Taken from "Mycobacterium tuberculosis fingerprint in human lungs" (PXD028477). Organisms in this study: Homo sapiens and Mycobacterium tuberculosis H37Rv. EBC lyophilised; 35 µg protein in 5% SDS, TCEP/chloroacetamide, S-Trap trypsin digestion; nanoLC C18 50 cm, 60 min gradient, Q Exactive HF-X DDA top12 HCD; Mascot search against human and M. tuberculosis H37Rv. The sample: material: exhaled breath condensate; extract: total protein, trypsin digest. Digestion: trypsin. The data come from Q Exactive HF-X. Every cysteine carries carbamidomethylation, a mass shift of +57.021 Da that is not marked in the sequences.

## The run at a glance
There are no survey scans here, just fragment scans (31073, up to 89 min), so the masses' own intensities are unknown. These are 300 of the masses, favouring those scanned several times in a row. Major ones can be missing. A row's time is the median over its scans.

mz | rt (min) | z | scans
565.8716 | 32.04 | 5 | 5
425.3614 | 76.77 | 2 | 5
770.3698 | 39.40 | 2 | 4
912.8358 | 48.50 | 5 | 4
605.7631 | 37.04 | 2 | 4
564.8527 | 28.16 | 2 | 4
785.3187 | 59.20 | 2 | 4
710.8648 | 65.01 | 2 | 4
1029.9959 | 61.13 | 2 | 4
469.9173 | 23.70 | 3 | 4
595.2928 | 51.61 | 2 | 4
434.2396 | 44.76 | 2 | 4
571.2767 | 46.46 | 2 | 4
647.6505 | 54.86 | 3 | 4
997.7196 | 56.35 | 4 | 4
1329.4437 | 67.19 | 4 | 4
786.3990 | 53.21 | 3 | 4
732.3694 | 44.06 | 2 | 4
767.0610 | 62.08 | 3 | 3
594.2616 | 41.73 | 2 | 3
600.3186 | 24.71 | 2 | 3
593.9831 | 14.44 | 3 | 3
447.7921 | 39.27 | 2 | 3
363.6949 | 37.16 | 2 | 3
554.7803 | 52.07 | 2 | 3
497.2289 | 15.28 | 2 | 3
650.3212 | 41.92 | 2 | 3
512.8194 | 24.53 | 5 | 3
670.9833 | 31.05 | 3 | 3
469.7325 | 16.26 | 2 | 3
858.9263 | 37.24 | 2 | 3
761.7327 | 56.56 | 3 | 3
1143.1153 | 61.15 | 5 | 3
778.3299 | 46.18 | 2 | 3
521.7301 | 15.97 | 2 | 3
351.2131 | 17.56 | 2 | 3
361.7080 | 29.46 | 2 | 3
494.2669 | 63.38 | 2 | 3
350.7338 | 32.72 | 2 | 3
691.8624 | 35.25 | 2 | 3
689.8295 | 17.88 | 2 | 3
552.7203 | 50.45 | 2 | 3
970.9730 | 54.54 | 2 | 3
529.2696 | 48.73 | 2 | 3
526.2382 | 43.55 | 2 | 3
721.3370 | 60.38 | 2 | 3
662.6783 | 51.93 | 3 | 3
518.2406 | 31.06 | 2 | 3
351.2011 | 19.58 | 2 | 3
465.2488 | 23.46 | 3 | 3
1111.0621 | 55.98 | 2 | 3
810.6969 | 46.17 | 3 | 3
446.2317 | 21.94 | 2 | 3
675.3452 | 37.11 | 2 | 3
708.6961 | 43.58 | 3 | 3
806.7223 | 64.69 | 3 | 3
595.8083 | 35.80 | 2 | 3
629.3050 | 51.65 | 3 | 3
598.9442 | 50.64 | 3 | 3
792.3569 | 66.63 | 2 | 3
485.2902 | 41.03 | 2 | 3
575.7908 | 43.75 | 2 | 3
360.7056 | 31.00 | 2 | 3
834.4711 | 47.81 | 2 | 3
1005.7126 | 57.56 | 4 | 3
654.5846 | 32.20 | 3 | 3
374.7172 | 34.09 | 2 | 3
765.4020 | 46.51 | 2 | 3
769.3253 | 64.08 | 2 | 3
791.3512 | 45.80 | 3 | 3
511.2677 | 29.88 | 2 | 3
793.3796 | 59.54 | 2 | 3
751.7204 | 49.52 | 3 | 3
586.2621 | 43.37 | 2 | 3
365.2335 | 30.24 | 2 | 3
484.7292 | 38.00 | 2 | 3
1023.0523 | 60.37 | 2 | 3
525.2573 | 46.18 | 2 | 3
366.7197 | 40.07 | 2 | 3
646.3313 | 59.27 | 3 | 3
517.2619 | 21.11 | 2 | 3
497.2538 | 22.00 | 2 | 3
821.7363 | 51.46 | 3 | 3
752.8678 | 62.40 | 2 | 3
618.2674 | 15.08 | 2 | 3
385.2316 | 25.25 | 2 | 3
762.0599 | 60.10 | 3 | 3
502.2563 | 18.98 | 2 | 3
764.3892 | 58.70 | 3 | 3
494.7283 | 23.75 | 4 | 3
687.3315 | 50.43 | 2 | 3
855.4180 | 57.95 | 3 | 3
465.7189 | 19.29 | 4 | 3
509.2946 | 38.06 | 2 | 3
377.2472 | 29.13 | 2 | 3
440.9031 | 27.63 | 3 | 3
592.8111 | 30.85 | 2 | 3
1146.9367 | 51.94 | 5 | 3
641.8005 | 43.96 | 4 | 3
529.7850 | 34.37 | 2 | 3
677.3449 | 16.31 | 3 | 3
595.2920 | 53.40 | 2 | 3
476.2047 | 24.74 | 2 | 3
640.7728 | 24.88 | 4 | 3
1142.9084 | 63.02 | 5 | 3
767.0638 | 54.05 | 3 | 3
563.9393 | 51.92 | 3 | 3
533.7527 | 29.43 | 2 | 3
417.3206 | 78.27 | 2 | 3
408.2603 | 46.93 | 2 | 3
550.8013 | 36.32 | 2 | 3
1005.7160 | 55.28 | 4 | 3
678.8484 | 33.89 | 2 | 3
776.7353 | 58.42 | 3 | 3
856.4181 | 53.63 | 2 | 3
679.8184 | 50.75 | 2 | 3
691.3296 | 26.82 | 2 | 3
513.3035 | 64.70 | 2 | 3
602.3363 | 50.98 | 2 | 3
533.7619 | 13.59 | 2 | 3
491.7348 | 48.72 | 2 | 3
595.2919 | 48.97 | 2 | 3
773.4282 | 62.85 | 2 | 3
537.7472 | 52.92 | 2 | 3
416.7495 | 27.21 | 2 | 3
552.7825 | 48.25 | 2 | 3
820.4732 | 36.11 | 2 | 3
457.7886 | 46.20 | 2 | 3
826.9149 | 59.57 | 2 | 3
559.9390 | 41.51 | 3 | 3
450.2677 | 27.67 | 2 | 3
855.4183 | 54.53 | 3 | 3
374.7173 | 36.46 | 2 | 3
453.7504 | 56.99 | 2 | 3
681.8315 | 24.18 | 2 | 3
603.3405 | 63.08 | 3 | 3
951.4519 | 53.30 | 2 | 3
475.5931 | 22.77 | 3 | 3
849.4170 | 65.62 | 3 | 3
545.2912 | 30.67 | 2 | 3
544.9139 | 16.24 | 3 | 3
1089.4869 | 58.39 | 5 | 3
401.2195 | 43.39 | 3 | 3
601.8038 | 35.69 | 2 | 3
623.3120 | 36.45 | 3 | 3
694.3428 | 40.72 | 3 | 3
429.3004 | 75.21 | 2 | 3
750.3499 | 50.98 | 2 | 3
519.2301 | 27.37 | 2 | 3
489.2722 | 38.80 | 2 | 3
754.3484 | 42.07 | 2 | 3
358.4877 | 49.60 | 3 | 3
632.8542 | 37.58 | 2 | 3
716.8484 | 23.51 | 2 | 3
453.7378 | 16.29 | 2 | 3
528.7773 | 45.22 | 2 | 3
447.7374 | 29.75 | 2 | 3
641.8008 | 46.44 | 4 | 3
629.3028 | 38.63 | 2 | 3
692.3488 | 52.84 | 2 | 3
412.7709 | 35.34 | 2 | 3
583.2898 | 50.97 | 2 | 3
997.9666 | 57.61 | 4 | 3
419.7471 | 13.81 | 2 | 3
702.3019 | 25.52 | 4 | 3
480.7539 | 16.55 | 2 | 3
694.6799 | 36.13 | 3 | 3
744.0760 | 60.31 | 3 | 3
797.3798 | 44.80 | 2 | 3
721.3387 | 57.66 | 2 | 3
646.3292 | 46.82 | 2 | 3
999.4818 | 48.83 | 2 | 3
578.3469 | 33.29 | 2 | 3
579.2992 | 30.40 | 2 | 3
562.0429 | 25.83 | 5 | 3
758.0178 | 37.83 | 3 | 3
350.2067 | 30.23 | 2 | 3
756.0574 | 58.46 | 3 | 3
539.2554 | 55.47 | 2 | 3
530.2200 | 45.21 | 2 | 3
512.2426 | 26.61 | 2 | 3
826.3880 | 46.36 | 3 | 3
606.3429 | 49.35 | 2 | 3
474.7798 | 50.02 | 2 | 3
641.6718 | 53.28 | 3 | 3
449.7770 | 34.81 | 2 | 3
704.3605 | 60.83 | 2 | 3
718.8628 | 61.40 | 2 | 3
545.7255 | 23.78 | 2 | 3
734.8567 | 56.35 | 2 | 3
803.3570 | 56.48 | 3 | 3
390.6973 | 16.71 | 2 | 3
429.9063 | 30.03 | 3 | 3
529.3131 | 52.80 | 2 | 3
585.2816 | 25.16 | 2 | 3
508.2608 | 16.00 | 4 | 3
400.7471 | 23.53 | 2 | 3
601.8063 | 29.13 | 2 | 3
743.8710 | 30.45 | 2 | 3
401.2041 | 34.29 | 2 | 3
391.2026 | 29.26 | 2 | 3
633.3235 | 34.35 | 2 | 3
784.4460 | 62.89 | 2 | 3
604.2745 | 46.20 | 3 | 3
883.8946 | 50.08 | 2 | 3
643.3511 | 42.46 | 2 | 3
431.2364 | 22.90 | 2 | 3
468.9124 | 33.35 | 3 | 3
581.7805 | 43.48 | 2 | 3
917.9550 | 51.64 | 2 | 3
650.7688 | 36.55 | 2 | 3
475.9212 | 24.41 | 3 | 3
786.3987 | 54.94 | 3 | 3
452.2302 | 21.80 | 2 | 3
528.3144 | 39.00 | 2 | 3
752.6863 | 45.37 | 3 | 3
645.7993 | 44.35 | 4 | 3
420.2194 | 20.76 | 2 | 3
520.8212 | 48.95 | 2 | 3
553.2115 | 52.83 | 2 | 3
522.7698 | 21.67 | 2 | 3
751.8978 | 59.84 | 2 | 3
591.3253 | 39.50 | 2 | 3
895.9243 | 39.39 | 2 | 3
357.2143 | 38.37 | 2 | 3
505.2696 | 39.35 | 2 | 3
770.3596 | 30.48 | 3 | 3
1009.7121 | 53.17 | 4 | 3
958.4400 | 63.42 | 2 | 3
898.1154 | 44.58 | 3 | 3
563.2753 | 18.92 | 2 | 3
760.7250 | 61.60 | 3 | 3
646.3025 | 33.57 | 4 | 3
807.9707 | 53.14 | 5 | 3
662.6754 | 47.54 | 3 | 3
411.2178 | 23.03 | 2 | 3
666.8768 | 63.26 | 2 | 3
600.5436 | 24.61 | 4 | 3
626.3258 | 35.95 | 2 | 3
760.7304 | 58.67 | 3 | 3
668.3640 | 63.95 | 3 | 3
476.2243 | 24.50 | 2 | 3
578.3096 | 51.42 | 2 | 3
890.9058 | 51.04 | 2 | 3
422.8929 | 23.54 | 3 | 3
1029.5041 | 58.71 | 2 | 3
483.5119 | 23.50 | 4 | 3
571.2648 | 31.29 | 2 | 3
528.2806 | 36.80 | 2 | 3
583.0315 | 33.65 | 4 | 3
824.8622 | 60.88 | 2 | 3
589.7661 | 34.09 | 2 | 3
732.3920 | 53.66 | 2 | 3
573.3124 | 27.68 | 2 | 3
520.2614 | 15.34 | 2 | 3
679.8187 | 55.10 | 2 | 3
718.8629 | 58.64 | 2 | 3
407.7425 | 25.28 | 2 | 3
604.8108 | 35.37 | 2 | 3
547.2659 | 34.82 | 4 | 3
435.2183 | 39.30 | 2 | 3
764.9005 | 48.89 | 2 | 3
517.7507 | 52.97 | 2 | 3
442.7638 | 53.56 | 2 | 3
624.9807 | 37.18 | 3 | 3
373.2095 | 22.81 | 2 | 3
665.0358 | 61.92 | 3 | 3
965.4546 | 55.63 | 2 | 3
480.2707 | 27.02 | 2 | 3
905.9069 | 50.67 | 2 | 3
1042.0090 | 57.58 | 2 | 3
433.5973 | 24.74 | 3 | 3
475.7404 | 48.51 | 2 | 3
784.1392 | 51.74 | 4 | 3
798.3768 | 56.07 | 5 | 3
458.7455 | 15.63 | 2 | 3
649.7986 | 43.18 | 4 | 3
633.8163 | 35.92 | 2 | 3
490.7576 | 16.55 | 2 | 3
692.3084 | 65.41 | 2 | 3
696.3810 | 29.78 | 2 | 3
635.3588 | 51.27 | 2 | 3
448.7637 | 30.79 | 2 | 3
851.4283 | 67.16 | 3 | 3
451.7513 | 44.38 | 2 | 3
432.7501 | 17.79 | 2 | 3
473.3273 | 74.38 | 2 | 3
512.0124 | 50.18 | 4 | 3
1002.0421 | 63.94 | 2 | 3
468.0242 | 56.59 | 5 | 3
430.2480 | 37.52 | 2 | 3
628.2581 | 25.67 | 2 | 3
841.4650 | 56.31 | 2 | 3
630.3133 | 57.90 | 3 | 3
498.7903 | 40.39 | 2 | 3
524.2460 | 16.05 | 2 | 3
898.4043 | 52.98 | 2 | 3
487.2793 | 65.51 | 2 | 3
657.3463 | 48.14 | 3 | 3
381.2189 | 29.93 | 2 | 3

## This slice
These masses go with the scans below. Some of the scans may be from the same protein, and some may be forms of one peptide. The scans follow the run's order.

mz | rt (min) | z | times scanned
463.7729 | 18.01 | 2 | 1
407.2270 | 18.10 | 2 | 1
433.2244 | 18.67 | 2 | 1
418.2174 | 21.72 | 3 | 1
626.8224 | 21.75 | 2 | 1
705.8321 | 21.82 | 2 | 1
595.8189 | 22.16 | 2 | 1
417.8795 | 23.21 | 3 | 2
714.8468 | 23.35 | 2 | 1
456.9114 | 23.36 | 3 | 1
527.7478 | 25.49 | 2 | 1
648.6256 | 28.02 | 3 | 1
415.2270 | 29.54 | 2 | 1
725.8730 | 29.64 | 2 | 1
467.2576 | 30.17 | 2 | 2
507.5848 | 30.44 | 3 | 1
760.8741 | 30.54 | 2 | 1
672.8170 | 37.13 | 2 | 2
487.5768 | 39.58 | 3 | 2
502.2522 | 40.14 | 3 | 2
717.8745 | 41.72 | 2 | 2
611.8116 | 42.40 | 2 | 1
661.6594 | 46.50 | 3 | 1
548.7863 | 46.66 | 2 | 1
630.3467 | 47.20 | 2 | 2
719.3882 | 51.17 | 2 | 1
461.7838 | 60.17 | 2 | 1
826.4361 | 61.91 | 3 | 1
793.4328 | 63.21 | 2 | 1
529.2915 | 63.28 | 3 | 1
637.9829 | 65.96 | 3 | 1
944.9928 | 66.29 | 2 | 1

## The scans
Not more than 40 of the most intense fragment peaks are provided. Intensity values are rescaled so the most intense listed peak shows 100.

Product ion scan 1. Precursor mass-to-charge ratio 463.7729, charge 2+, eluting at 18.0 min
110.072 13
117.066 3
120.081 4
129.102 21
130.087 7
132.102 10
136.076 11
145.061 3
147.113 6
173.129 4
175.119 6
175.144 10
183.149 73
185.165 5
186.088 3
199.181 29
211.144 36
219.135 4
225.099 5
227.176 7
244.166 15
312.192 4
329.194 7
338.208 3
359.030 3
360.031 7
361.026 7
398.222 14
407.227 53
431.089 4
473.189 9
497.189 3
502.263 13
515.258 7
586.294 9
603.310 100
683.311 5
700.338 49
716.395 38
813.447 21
Best hit: IPITGSNPK
Certainty: 90%
Source protein: Glutamine synthetase (glnA1, P9WN39, Mycobacterium tuberculosis)
Annotated peaks:
117.066,internal GS-CO
129.102,y1-H2O
130.087,y1-NH3
145.061,internal GS
147.113,y1
183.149,a2
211.144,b2
244.166,y2
312.192,internal PIT
398.222,y8-H2O^2+
407.227,y8^2+
502.263,y5
603.310,y6
716.395,y7
813.447,y8
Probably mixed in: LINAGEGPR (2+, m/z 463.76): y1 175.119, b2 227.176, y3 329.194, y5 515.258, y6 586.294, y7 700.338

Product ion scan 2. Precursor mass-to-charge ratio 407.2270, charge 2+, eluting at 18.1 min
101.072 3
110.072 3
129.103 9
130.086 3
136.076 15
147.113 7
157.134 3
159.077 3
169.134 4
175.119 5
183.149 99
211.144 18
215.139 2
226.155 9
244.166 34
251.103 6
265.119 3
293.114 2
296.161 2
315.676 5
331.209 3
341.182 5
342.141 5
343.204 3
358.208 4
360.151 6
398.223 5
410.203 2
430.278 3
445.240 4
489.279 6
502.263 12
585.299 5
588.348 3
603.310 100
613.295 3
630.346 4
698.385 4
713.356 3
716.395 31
Compared with scan 1, the neutral mass is about 113.09 Da lighter. The peaks in common include that scan's y1, y2, y5, y6 and y7.
Best hit: PITGSNPK
Certainty: 99%
Source protein: Glutamine synthetase (glnA1, P9WN39, Mycobacterium tuberculosis)
Annotated peaks:
129.103,y1-H2O
130.086,y1-NH3
147.113,y1
159.077,internal TG
183.149,a2
211.144,b2
215.139,internal IT
226.155,y2-H2O
244.166,y2
341.182,y3-NH3
358.208,y3
360.151,internal TGSN
398.223,parent-H2O^2+
445.240,y4
502.263,y5
585.299,y6-H2O
603.310,y6
698.385,y7-H2O
716.395,y7

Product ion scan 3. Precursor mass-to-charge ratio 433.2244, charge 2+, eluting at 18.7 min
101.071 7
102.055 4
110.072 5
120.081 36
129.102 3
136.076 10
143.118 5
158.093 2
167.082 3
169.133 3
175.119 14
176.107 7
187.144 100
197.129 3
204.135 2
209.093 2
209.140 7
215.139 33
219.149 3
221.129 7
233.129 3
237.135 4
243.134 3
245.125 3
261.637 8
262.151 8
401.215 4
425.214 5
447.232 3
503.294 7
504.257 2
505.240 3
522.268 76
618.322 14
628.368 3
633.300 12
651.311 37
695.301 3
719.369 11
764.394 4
Best hit: TLEPYSR
Certainty: 99%
Source protein: Glutamine synthetase (glnA1, P9WN39, Mycobacterium tuberculosis)
Annotated peaks:
102.055,E immonium
136.076,Y immonium
158.093,y1-NH3
175.119,y1
187.144,a2
197.129,b2-H2O
215.139,b2
243.134,internal LE
245.125,y2-NH3
261.637,y4^2+
262.151,y2
425.214,y3
504.257,y4-H2O
505.240,y4-NH3
522.268,y4
633.300,y5-H2O
651.311,y5
764.394,y6

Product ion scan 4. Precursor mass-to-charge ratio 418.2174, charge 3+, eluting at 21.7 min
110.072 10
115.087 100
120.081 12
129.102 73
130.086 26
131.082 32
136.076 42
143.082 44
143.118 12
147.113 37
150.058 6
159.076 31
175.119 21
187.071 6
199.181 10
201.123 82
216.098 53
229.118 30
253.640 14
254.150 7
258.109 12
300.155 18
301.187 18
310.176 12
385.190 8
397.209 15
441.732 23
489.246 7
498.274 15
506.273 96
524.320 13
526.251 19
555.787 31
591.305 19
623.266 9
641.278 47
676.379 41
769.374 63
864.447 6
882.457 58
Best hit: AADILKDESYK
Certainty: 99%
Source protein: Universal stress protein Rv1636 (Rv1636, P9WFC9, Mycobacterium tuberculosis)
Annotated peaks:
115.087,a2
129.102,y1-H2O
130.086,y1-NH3
136.076,Y immonium
143.082,b2
147.113,y1
159.076,internal AD-CO
187.071,internal AD
201.123,internal DI-CO
229.118,internal DI
258.109,b3
300.155,internal ADI
310.176,y2
385.190,y6^2+
397.209,y3
441.732,y7^2+
498.274,y8^2+
526.251,y4
555.787,y9^2+
591.305,y10^2+
623.266,y5-H2O
641.278,y5
769.374,y6
864.447,y7-H2O
882.457,y7

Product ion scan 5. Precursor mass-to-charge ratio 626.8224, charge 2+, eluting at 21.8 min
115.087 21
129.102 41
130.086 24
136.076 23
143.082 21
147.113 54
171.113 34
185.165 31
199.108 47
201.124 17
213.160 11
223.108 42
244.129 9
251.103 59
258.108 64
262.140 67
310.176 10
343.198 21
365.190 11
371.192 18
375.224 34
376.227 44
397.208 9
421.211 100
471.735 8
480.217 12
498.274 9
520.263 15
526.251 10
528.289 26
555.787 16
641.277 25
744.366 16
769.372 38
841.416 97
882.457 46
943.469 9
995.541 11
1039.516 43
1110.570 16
Same neutral mass as scan 4, in a different charge state and at about the same time. Shared peaks include scan 4's y2, y3, y4, y5, y6, y7, y8^2+ and y9^2+.
Best hit: AADILKDESYK
Certainty: 99%
Source protein: Universal stress protein Rv1636 (Rv1636, P9WFC9, Mycobacterium tuberculosis)
Annotated peaks:
115.087,a2
129.102,y1-H2O
130.086,y1-NH3
136.076,Y immonium
143.082,b2
147.113,y1
258.108,b3
310.176,y2
343.198,a4
371.192,b4
397.208,y3
498.274,y8^2+
526.251,y4
555.787,y9^2+
641.277,y5
769.372,y6
882.457,y7
943.469,b9
995.541,y8
1110.570,y9
Probably mixed in: VLPTPSEPQQR (2+, m/z 626.34): b2 213.160, y4 528.289, y6 744.366, y7 841.416, y9 1039.516

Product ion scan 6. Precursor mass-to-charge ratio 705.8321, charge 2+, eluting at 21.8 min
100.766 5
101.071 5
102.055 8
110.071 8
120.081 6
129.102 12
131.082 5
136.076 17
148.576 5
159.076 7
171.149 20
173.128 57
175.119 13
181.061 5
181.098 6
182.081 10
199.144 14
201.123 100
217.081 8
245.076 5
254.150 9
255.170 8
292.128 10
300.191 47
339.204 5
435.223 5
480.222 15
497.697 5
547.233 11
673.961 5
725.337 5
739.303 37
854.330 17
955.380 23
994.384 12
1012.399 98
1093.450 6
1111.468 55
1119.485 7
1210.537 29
Best hit: TVVVGTDGSDSSMR
Certainty: 99%
Source protein: Universal stress protein Rv1636 (Rv1636, P9WFC9, Mycobacterium tuberculosis)
Annotated peaks:
131.082,internal GT-CO
159.076,internal GT
171.149,internal VV-CO
173.128,a2
175.119,y1
199.144,internal VV
201.123,b2
217.081,internal TD
300.191,b3
480.222,y4
497.697,y10-H2O^2+
547.233,y11-H2O^2+
739.303,y7
854.330,y8
955.380,y9
994.384,y10-H2O
1012.399,y10
1093.450,y11-H2O
1111.468,y11
1210.537,y12

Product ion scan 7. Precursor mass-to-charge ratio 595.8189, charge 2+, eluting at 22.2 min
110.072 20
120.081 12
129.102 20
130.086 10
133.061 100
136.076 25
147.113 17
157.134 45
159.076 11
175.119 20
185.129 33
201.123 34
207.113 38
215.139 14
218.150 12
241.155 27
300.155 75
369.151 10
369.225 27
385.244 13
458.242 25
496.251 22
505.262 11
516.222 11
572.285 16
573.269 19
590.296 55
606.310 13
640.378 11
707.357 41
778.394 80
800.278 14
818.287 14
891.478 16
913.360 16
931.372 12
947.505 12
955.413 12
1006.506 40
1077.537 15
Best hit: LADIATTSAEAK
Certainty: 99%
Source protein: Aldehyde dehydrogenase (Rv0147, P96824, Mycobacterium tuberculosis)
Annotated peaks:
129.102,y1-H2O
130.086,y1-NH3
147.113,y1
157.134,a2
159.076,internal SA
185.129,b2
201.123,y2-NH3
218.150,y2
300.155,b3
505.262,y5
606.310,y6
707.357,y7
778.394,y8
891.478,y9
1006.506,y10
1077.537,y11

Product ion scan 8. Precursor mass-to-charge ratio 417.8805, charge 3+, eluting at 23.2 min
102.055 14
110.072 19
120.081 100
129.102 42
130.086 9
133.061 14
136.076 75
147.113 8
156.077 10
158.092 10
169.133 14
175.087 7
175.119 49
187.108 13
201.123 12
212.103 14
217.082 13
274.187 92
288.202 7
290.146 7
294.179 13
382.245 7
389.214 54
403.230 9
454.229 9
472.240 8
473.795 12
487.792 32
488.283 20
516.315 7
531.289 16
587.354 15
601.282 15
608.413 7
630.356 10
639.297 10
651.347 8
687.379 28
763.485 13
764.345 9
Best hit: DEKVEYVDVR
Certainty: 99%
Source protein: Glutamine synthetase (glnA1, P9WN39, Mycobacterium tuberculosis)
Annotated peaks:
102.055,E immonium
136.076,Y immonium
158.092,y1-NH3
175.119,y1
217.082,a2
274.187,y2
389.214,y3
454.229,b4-H2O
472.240,b4
488.283,y4
601.282,b5
651.347,y5
764.345,b6

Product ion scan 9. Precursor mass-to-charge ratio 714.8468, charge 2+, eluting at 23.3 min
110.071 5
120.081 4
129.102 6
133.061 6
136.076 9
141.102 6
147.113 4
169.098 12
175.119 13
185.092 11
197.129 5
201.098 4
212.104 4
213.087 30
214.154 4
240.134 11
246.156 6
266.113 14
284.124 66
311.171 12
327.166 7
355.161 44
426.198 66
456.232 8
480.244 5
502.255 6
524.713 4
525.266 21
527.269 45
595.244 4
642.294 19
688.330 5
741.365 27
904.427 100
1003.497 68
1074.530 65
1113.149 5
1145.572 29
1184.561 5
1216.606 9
Best hit: DPAAAVYVDAGHSR
Certainty: 99%
Source protein: Glucanase (celA1, Q79G13, Mycobacterium tuberculosis)
Annotated peaks:
110.071,H immonium
136.076,Y immonium
141.102,internal PA-CO
169.098,internal PA
175.119,y1
185.092,a2
213.087,b2
240.134,internal PAA
266.113,b3-H2O
284.124,b3
311.171,internal PAAA
327.166,a4
355.161,b4
426.198,b5
456.232,y4
502.255,y9^2+
525.266,b6
527.269,y5
642.294,y6
688.330,b7
741.365,y7
904.427,y8
1003.497,y9
1074.530,y10
1145.572,y11
1216.606,y12

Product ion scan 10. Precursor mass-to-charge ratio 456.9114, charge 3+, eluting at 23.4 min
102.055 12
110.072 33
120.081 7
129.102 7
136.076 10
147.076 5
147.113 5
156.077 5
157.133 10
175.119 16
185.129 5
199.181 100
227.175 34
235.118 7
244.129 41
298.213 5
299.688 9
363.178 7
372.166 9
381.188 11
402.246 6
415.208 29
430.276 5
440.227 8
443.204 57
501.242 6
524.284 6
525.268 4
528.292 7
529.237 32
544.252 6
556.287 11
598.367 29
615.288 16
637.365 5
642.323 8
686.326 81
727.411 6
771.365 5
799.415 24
Best hit: RENEIEPVNIR
Certainty: 99%
Source protein: Glutamine synthetase (glnA1, P9WN39, Mycobacterium tuberculosis)
Annotated peaks:
102.055,E immonium
175.119,y1
299.688,y5^2+
402.246,y3
501.242,a4
529.237,b4
598.367,y5
642.323,b5
727.411,y6
771.365,b6

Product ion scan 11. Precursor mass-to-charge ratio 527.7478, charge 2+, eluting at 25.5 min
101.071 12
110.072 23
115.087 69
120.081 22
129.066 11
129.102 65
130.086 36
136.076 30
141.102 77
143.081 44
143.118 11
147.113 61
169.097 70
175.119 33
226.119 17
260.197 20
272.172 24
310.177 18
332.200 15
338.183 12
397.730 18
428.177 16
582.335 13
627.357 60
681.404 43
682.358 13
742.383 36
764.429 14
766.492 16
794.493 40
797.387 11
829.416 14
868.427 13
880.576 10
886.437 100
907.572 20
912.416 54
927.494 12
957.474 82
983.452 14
Best hit: AADDMQLYK
Certainty: 99%
Source protein: Glutamine synthetase (glnA1, P9WN39, Mycobacterium tuberculosis)
Annotated peaks:
101.071,Q immonium
115.087,a2
129.102,y1-H2O
130.086,y1-NH3
136.076,Y immonium
143.081,b2
147.113,y1
310.177,y2
682.358,y5
797.387,y6
912.416,y7
983.452,y8

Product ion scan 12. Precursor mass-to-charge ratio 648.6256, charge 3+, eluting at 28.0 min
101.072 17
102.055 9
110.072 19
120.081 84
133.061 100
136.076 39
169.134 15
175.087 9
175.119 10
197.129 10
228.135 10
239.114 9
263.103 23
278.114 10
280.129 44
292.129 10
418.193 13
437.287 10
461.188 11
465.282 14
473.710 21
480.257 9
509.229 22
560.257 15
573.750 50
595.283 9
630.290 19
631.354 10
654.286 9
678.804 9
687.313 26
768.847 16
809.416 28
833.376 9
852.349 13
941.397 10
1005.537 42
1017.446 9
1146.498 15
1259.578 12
Best hit: GHHEVGSGGQAEINYQFN
Certainty: 99%
Source protein: Glutamine synthetase (glnA1, P9WN39, Mycobacterium tuberculosis)
Annotated peaks:
101.072,Q immonium
102.055,E immonium
110.072,H immonium
120.081,F immonium
133.061,y1
136.076,Y immonium
228.135,internal IN
263.103,y2-NH3
278.114,internal NY
280.129,y2
292.129,internal YQ
461.188,b4
473.710,b10^2+
509.229,b11^2+
560.257,b5
573.750,b12^2+
630.290,b13^2+
678.804,b14-NH3^2+
687.313,b14^2+
768.847,b15^2+
1017.446,b11
1146.498,b12
1259.578,b13

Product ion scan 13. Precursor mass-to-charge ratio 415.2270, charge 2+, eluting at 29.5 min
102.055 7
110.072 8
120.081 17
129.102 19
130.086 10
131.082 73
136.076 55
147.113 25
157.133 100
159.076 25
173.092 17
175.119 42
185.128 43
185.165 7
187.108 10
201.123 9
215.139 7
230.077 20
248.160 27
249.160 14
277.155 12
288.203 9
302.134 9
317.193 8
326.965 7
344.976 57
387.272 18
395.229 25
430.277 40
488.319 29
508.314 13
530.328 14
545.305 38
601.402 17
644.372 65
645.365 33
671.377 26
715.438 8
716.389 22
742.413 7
Best hit: SAYLFTK
Certainty: 99%
Source protein: Aldehyde dehydrogenase (Rv0147, P96824, Mycobacterium tuberculosis)
Annotated peaks:
120.081,F immonium
129.102,y1-H2O
130.086,y1-NH3
131.082,a2
136.076,Y immonium
147.113,y1
159.076,b2
248.160,y2
395.229,y3
508.314,y4
671.377,y5
742.413,y6

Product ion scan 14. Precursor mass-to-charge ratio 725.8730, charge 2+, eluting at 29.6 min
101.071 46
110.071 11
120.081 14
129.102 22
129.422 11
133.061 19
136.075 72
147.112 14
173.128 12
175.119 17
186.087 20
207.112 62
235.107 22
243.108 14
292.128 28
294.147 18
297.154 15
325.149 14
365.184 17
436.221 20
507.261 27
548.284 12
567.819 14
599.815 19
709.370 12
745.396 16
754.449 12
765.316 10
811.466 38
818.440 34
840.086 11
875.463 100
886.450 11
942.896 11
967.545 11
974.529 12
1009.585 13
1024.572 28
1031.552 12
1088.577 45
Best hit: AYQGGVGPTLAAAM[Oxidation]K
Certainty: 99%
Source protein: Protein Rv1269c (Rv1269c, P9WM45, Mycobacterium tuberculosis)
Annotated peaks:
101.071,Q immonium
129.102,y1-H2O
136.075,Y immonium
147.112,y1
186.087,internal QG
207.112,a2
235.107,b2
243.108,internal QGG
292.128,internal YQ
294.147,y2
365.184,y3
436.221,y4
507.261,y5
599.815,y13-H2O^2+
811.466,y9-CH4SO
818.440,y8
875.463,y9
974.529,y10
1024.572,y12-CH4SO
1031.552,y11
1088.577,y12

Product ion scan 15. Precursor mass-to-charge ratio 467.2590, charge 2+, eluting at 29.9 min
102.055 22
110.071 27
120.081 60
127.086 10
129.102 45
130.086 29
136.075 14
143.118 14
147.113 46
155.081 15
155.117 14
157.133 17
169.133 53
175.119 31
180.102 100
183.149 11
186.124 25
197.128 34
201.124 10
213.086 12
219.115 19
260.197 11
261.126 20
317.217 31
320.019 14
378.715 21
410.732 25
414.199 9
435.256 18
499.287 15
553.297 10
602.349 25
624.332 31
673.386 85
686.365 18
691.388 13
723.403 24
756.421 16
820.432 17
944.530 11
Best hit: LM[Oxidation]AGLDGIK
Certainty: 99%
Source protein: Glutamine synthetase (glnA1, P9WN39, Mycobacterium tuberculosis)
Annotated peaks:
129.102,y1-H2O
130.086,y1-NH3
147.113,y1
197.128,b2-CH4SO
260.197,y2
261.126,b2
317.217,y3
435.256,parent-CH4SO^2+
553.297,b6-CH4SO
602.349,y6
673.386,y7
723.403,b8-CH4SO
756.421,y8-CH4SO

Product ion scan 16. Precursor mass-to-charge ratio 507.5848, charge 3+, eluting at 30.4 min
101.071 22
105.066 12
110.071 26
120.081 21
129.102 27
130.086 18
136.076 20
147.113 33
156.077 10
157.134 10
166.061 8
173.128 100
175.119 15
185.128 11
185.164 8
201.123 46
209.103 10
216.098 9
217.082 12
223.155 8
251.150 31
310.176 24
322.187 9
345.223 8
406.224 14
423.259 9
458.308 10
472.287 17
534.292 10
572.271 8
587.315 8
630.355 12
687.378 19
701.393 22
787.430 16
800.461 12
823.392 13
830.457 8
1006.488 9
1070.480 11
Best hit: SLLHAADDM[Oxidation]QLYK
Certainty: 99%
Source protein: Glutamine synthetase (glnA1, P9WN39, Mycobacterium tuberculosis)
Annotated peaks:
101.071,Q immonium
110.071,H immonium
129.102,y1-H2O
130.086,y1-NH3
136.076,Y immonium
147.113,y1
173.128,a2
201.123,b2
209.103,internal HA
223.155,internal LH-CO
251.150,internal LH
310.176,y2
322.187,internal LHA
423.259,y3
534.292,y4-NH3
823.392,b8
1006.488,y9-CH4SO
1070.480,y9

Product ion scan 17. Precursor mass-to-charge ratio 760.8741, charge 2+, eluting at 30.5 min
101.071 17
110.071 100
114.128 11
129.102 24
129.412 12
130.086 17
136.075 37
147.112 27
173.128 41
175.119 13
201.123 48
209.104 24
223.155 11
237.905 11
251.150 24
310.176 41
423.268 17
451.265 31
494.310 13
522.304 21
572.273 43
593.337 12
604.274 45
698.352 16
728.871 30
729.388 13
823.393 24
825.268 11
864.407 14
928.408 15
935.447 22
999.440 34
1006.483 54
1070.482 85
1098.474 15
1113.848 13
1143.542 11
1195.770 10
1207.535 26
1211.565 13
Same neutral mass as scan 16, in a different charge state and at about the same time. The peaks in common include scan 16's b2, b8, y1, y2 and y9.
Best hit: SLLHAADDM[Oxidation]QLYK
Certainty: 99%
Source protein: Glutamine synthetase (glnA1, P9WN39, Mycobacterium tuberculosis)
Annotated peaks:
101.071,Q immonium
110.071,H immonium
129.102,y1-H2O
130.086,y1-NH3
136.075,Y immonium
147.112,y1
173.128,a2
201.123,b2
209.104,internal HA
223.155,internal LH-CO
251.150,internal LH
310.176,y2
423.268,a4
451.265,b4
494.310,a5
522.304,b5
572.273,y10-CH4SO^2+
593.337,b6
604.274,y10^2+
698.352,y5
728.871,parent-CH4SO^2+
823.393,b8
864.407,y7-CH4SO
928.408,y7
935.447,y8-CH4SO
999.440,y8
1006.483,y9-CH4SO
1070.482,y9
1098.474,b10
1143.542,y10-CH4SO
1207.535,y10
1211.565,b11

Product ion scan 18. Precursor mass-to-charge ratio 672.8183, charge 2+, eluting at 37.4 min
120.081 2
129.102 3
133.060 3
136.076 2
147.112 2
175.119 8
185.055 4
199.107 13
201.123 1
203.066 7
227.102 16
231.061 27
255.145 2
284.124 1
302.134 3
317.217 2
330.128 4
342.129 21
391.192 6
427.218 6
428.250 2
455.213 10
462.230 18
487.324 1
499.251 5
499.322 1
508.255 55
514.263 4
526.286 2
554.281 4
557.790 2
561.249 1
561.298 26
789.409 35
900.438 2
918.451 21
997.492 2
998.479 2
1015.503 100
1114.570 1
Best hit: DDVPEDIVASER
Certainty: 99%
Source protein: Elongation factor Ts (tsf, P9WNM1, Mycobacterium tuberculosis)
Annotated peaks:
175.119,y1
199.107,internal PE-CO
203.066,a2
227.102,internal PE
231.061,b2
302.134,a3
330.128,b3
342.129,internal PED
391.192,y3
455.213,internal PEDI
462.230,y4
499.251,y9-H2O^2+
508.255,y9^2+
554.281,internal PEDIV
557.790,y10^2+
561.298,y5
789.409,y7
900.438,y8-H2O
918.451,y8
997.492,y9-H2O
998.479,y9-NH3
1015.503,y9
1114.570,y10

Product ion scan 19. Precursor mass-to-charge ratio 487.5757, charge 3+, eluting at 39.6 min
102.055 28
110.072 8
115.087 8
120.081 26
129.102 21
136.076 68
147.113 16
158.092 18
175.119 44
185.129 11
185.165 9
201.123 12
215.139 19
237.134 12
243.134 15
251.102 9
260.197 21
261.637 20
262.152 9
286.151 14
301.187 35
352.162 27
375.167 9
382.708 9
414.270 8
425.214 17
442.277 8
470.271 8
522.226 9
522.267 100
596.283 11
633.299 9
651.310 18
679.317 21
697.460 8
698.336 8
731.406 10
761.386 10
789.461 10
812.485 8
Against scan 3, this peptide measures about 595.27 Da heavier. The peaks in common include scan 3's y1, y2, y3, y4, y4^2+ and y5.
Best hit: VHDPFTLEPYSR
Certainty: 99%
Source protein: Glutamine synthetase (glnA1, P9WN39, Mycobacterium tuberculosis)
Annotated peaks:
102.055,E immonium
110.072,H immonium
120.081,F immonium
136.076,Y immonium
158.092,y1-NH3
175.119,y1
215.139,internal TL
237.134,b2
243.134,internal LE
251.102,internal YS
261.637,y4^2+
262.152,y2
352.162,b3
425.214,y3
522.267,y4
596.283,b5
633.299,y5-H2O
651.310,y5
679.317,b6-H2O

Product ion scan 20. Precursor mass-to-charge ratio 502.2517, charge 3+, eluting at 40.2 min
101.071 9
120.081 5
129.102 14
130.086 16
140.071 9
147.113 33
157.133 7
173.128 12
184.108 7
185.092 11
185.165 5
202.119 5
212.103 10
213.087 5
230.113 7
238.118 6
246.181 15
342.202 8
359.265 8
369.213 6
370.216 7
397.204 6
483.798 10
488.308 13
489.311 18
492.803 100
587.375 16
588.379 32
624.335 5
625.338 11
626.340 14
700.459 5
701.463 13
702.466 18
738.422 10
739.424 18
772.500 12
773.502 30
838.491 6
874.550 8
Best hit: SLLHAADDMQLYK
Certainty: 60%
Other contenders: something unlisted (prob. 40%)
Source protein: Glutamine synthetase (glnA1, P9WN39, Mycobacterium tuberculosis), if the peptide is right
Annotated peaks:
101.071,Q immonium
129.102,y1-H2O
130.086,y1-NH3
147.113,y1
173.128,a2

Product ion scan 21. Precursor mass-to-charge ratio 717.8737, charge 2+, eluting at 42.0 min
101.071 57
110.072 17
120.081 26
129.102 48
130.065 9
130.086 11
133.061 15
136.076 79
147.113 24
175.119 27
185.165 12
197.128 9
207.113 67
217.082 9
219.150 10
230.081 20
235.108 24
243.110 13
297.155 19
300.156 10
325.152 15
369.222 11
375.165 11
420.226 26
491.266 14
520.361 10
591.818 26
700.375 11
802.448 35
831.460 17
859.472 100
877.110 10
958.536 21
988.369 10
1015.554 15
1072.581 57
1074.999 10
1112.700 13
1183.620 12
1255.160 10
Compared with scan 14, this peptide measures about 16.00 Da lighter. The peaks in common include that scan's b2 and y1. Moved by the same mass: scan 14's y4 to 420.226, y5 to 491.266, y8 to 802.448, y9 to 859.472, y10 to 958.536.
Best hit: AYQGGVGPTLAAAMK
Certainty: 99%
Source protein: Protein Rv1269c (Rv1269c, P9WM45, Mycobacterium tuberculosis)
Annotated peaks:
101.071,Q immonium
129.102,y1-H2O
130.086,y1-NH3
136.076,Y immonium
147.113,y1
207.113,a2
235.108,b2
243.110,internal QGG
420.226,y4
491.266,y5
591.818,y13-H2O^2+
802.448,y8
859.472,y9
958.536,y10
1015.554,y11
1072.581,y12
1183.620,y13-NH3

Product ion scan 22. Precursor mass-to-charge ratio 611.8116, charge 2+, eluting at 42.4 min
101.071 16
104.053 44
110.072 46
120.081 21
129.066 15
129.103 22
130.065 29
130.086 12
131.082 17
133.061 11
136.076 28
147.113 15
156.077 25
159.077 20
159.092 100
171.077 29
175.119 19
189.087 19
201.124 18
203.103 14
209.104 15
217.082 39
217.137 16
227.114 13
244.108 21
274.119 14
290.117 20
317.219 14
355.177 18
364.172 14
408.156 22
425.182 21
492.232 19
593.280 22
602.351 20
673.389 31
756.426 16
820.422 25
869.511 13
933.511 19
Against scan 15, this peptide measures about 289.11 Da heavier. The peaks in common include that scan's y1, y3, y6 and y7.
Best hit: SAMLM[Oxidation]AGLDGIK
Certainty: 99%
Source protein: Glutamine synthetase (glnA1, P9WN39, Mycobacterium tuberculosis)
Annotated peaks:
104.053,M immonium
129.103,y1-H2O
130.086,y1-NH3
131.082,a2
147.113,y1
159.077,b2
290.117,b3
317.219,y3
602.351,y6
673.389,y7
756.426,y8-CH4SO
820.422,y8
869.511,y9-CH4SO
933.511,y9

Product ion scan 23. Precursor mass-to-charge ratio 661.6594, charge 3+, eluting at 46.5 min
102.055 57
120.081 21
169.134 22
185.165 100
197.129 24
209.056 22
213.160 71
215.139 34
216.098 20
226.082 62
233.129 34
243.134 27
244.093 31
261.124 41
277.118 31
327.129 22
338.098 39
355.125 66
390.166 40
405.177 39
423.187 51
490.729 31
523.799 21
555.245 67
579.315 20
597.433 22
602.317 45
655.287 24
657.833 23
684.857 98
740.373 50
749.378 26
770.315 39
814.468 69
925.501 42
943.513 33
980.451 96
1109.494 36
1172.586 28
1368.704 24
Best hit: ENEIEPVNIRPHPYEF
Certainty: 90%
Source protein: Glutamine synthetase (glnA1, P9WN39, Mycobacterium tuberculosis)
Annotated peaks:
102.055,a1
120.081,F immonium
216.098,a2
226.082,b2-H2O
244.093,b2
277.118,y2-H2O
355.125,b3-H2O
390.166,internal PYE
555.245,y4
684.857,y11^2+
740.373,y12-H2O^2+
749.378,y12^2+
1172.586,y9
1368.704,y11

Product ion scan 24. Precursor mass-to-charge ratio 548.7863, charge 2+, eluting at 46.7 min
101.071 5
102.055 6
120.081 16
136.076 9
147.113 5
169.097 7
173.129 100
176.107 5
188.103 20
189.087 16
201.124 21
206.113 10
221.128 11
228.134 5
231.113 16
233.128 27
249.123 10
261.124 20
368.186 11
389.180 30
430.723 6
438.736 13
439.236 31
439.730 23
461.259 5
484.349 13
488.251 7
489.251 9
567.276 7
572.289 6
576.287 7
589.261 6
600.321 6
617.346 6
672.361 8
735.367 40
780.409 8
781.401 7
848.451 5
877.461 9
Best hit: FTIPASAFDK
Certainty: 75%
Other contenders: something unlisted (prob. 25%)
Source protein: Glutamine synthetase (glnA1, P9WN39, Mycobacterium tuberculosis), if the peptide is right
Annotated peaks:
120.081,F immonium
147.113,y1
221.128,a2
231.113,b2-H2O
249.123,b2
368.186,y7^2+
567.276,y5
589.261,internal PASAFD
735.367,y7
848.451,y8

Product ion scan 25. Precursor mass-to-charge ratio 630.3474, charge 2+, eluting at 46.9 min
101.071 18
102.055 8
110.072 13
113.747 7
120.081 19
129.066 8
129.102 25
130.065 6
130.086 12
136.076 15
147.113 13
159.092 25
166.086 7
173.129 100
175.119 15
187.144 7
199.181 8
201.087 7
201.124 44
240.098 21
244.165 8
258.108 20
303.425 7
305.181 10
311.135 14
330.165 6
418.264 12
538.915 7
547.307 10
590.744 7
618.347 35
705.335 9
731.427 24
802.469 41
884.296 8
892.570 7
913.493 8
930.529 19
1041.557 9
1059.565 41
Best hit: TVEQAIAELSAK
Certainty: 99%
Source protein: Elongation factor Ts (tsf, P9WNM1, Mycobacterium tuberculosis)
Annotated peaks:
101.071,Q immonium
102.055,E immonium
129.102,y1-H2O
130.086,y1-NH3
147.113,y1
173.129,a2
201.087,internal AE
201.124,b2
240.098,internal EQ-H2O
258.108,internal EQ
305.181,y3
330.165,b3
418.264,y4
547.307,y5
618.347,y6
731.427,y7
802.469,y8
913.493,y9-NH3
930.529,y9
1041.557,y10-H2O
1059.565,y10

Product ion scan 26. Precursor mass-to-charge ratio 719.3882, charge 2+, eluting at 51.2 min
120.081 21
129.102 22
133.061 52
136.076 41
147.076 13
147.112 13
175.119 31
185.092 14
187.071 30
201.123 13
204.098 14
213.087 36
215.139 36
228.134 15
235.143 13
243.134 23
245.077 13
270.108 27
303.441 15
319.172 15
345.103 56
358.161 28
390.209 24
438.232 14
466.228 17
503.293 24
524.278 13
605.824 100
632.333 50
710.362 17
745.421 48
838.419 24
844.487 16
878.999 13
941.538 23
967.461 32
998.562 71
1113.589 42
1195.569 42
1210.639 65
Best hit: AGVPDGPVLELASGR
Certainty: 99%
Source protein: Possible methyltransferase (Rv3322c, L7N687, Mycobacterium tuberculosis)
Annotated peaks:
175.119,y1
185.092,internal PD-CO
213.087,internal PD
215.139,internal LE-CO
228.134,b3
243.134,internal LE
270.108,internal PDG
319.172,y3
390.209,y4
466.228,internal PDGPV
503.293,y5
605.824,y12^2+
632.333,y6
745.421,y7
844.487,y8
941.538,y9
998.562,y10
1113.589,y11
1210.639,y12

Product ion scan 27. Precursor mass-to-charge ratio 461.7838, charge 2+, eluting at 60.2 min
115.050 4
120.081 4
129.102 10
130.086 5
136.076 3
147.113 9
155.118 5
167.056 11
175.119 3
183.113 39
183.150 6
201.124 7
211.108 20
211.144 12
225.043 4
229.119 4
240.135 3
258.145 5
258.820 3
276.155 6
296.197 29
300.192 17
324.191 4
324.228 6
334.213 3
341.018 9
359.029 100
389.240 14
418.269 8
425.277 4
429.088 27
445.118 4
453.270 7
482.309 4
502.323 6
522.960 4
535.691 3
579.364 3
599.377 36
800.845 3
Best hit: [Gln->pyro-Glu]-QIVPLLEK
Certainty: 50%
Other contenders: [Gln->pyro-Glu]-QLVPILEK (prob. 50%)
These differ only by I and L, which have the same mass.
Source protein: tRNA (32-2'-O)-methyltransferase regulator THADA (THADA, Q6YHU6, Homo sapiens)
Annotated peaks (top candidate):
129.102,y1-H2O
130.086,y1-NH3
147.113,y1
258.145,y2-H2O
276.155,y2
296.197,a3
300.192,y5^2+
324.191,b3
324.228,internal PLL
389.240,y3
453.270,parent-NH3^2+
502.323,y4
599.377,y5

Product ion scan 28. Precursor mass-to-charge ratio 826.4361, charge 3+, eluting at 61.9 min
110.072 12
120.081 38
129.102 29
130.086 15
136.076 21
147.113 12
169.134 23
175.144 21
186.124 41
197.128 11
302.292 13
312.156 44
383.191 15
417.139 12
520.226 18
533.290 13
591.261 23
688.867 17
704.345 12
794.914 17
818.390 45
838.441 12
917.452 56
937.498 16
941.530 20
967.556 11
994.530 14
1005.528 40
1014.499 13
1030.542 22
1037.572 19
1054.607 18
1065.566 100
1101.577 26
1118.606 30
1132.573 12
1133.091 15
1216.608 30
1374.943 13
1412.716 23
Best hit: NVEERPIVGAPVDALVNLADEEK
Certainty: 99%
Source protein: Universal stress protein Rv1636 (Rv1636, P9WFC9, Mycobacterium tuberculosis)
Annotated peaks:
129.102,y1-H2O
130.086,y1-NH3
147.113,y1
169.134,internal PV-CO
186.124,a2
197.128,internal PV
312.156,internal PVD
383.191,internal APVD
520.226,y4
533.290,b10^2+
591.261,y5
688.867,b13^2+
704.345,y6
818.390,y7
838.441,b7
917.452,y8
937.498,b8
994.530,b9
1030.542,y9
1037.572,a10
1065.566,b10
1101.577,y10
1132.573,y21^2+
1216.608,y11
1412.716,y13

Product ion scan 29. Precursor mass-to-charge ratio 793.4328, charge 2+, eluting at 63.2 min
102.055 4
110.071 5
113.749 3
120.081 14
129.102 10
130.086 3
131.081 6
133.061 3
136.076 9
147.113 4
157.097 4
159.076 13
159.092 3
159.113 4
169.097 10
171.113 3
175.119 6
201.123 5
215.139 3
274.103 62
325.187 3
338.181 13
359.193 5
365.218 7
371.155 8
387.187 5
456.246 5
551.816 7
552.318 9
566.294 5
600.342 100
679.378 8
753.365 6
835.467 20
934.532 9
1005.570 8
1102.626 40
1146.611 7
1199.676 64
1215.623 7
Best hit: SADLPPAVGVLVEYR
Certainty: 99%
Source protein: Elongation factor Ts (tsf, P9WNM1, Mycobacterium tuberculosis)
Annotated peaks:
102.055,E immonium
129.102,internal VG-CO
131.081,a2
136.076,Y immonium
157.097,internal VG
159.076,b2
169.097,internal PA
171.113,internal AV
175.119,y1
274.103,b3
325.187,internal PAVG
338.181,y2
359.193,a4
365.218,internal PPAV
387.187,b4
551.816,y10^2+
552.318,y10^2+ iso1
566.294,y4
600.342,y11^2+
679.378,y5
835.467,y7
934.532,y8
1005.570,y9
1102.626,y10
1199.676,y11

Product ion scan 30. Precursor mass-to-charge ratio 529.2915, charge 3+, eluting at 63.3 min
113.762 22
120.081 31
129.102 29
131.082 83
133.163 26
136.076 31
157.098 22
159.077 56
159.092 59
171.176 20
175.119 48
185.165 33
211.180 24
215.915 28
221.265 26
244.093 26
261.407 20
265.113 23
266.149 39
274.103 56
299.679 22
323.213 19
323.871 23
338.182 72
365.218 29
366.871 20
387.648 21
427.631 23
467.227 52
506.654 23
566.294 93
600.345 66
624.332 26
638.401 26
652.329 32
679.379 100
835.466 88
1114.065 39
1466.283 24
Same neutral mass as scan 29, in a different charge state and at about the same time. Recurring here: scan 29's b2, b3, y1, y2, y4, y5, y7 and y11^2+.
Best hit: SADLPPAVGVLVEYR
Certainty: 99%
Source protein: Elongation factor Ts (tsf, P9WNM1, Mycobacterium tuberculosis)
Annotated peaks:
129.102,internal VG-CO
131.082,a2
136.076,Y immonium
157.098,internal VG
159.077,b2
175.119,y1
266.149,internal PPA
274.103,b3
338.182,y2
365.218,internal PPAV
467.227,y3
566.294,y4
600.345,y11^2+
624.332,a7
652.329,b7
679.379,y5
835.466,y7

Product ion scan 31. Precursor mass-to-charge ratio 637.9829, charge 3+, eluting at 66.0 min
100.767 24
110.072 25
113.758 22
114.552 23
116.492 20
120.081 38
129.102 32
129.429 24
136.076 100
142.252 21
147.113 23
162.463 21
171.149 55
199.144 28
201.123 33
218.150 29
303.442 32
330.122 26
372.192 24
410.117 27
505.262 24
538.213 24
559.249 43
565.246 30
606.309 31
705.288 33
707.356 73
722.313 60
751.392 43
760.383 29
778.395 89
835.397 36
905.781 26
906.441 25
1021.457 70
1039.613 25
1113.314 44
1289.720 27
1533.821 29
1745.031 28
Against scan 7, this peptide measures about 721.30 Da heavier. Shared peaks include that scan's y1, y2, y5, y6, y7 and y8. Moved by the same mass: scan 7's b2 to 906.441 (b8 here), b3 to 1021.457 (b9 here).
Best hit: NPFEAYLADIATTSAEAK
Certainty: 99%
Source protein: Aldehyde dehydrogenase (Rv0147, P96824, Mycobacterium tuberculosis)
Annotated peaks:
120.081,F immonium
129.102,y1-H2O
136.076,Y immonium
147.113,y1
201.123,y2-NH3
218.150,y2
505.262,y5
559.249,b5
606.309,y6
705.288,b6-NH3
707.356,y7
722.313,b6
760.383,y8-H2O
778.395,y8
835.397,b7
906.441,b8
1021.457,b9

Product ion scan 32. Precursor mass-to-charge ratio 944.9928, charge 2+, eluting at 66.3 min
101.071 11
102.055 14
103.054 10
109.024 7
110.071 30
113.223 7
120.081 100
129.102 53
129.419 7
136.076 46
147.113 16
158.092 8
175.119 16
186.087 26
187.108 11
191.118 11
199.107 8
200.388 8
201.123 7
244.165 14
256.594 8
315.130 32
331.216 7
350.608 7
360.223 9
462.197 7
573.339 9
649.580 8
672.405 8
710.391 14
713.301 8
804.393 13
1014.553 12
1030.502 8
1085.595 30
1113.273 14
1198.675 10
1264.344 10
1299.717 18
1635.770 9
Best hit: NAEFQTLADQVVAAAAAAK
Certainty: 99%
Source protein: Elongation factor Ts (tsf, P9WNM1, Mycobacterium tuberculosis)
Annotated peaks:
101.071,Q immonium
102.055,E immonium
120.081,F immonium
129.102,y1-H2O
147.113,y1
158.092,a2
186.087,b2
201.123,y2-NH3
315.130,b3
360.223,y4
462.197,b4
573.339,y7
672.405,y8
804.393,b7
1014.553,y11
1085.595,y12
1198.675,y13
1299.717,y14

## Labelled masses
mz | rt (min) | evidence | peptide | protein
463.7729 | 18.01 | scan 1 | IPITGSNPK | glnA1
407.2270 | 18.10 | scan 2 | PITGSNPK | glnA1
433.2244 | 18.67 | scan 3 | TLEPYSR | glnA1
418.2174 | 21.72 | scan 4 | AADILKDESYK | Rv1636
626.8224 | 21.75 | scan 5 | AADILKDESYK | Rv1636
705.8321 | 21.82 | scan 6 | TVVVGTDGSDSSMR | Rv1636
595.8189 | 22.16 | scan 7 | LADIATTSAEAK | Aldehyde dehydrogenase (P96824)
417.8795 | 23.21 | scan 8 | DEKVEYVDVR | glnA1
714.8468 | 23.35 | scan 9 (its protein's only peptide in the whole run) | DPAAAVYVDAGHSR | celA1 (rests on one peptide)
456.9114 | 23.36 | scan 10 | RENEIEPVNIR | glnA1
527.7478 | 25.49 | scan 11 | AADDMQLYK | glnA1
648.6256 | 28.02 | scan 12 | GHHEVGSGGQAEINYQFN | glnA1
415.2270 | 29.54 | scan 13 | SAYLFTK | Aldehyde dehydrogenase (P96824)
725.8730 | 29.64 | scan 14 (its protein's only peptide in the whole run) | AYQGGVGPTLAAAM[Oxidation]K | Rv1269c (rests on one peptide)
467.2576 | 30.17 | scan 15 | LM[Oxidation]AGLDGIK | glnA1
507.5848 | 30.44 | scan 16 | SLLHAADDM[Oxidation]QLYK | glnA1
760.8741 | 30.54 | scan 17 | SLLHAADDM[Oxidation]QLYK | glnA1
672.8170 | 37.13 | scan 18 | DDVPEDIVASER | tsf
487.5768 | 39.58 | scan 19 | VHDPFTLEPYSR | glnA1
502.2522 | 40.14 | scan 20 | SLLHAADDMQLYK (uncertain) | glnA1, if the peptide is right
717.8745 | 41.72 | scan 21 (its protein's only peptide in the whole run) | AYQGGVGPTLAAAMK | Rv1269c (rests on one peptide)
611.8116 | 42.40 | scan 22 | SAMLM[Oxidation]AGLDGIK | glnA1
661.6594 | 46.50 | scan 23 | ENEIEPVNIRPHPYEF | glnA1
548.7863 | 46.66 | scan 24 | FTIPASAFDK (uncertain) | glnA1, if the peptide is right
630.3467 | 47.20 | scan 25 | TVEQAIAELSAK | tsf
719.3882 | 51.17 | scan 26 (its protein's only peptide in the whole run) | AGVPDGPVLELASGR | Possible methyltransferase (L7N687) (rests on one peptide)
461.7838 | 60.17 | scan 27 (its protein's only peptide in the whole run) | [Gln->pyro-Glu]-QIVPLLEK (I or L uncertain) | THADA (rests on one peptide)
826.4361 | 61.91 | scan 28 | NVEERPIVGAPVDALVNLADEEK | Rv1636
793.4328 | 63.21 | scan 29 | SADLPPAVGVLVEYR | tsf
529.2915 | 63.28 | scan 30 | SADLPPAVGVLVEYR | tsf
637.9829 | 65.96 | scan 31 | NPFEAYLADIATTSAEAK | Aldehyde dehydrogenase (P96824)
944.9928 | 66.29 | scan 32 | NAEFQTLADQVVAAAAAAK | tsf

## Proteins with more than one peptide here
- Scans 1, 2, 3, 8, 10, 11, 12, 15, 16, 17, 19, 22 and 23: 12 peptides of Glutamine synthetase (glnA1, P9WN39, Mycobacterium tuberculosis). These scans cover residues 15-24, 95-106, 216-246, 353-361, 381-392 and 456-472 of its 478 residues. Scans 20 and 24 may belong here too.
- Scans 4, 5, 6 and 28: 3 peptides of Universal stress protein Rv1636 (Rv1636, P9WFC9, Mycobacterium tuberculosis). These scans cover residues 6-19, 49-59 and 84-106 of its 146 residues.
- Scans 7, 13 and 31: 3 peptides of Aldehyde dehydrogenase (Rv0147, P96824, Mycobacterium tuberculosis). These scans cover residues 99-116 and 412-418 of its 506 residues.
- Scans 18, 25, 29, 30 and 32: 4 peptides of Elongation factor Ts (tsf, P9WNM1, Mycobacterium tuberculosis). These scans cover residues 82-100, 116-127, 152-166 and 191-202 of its 271 residues.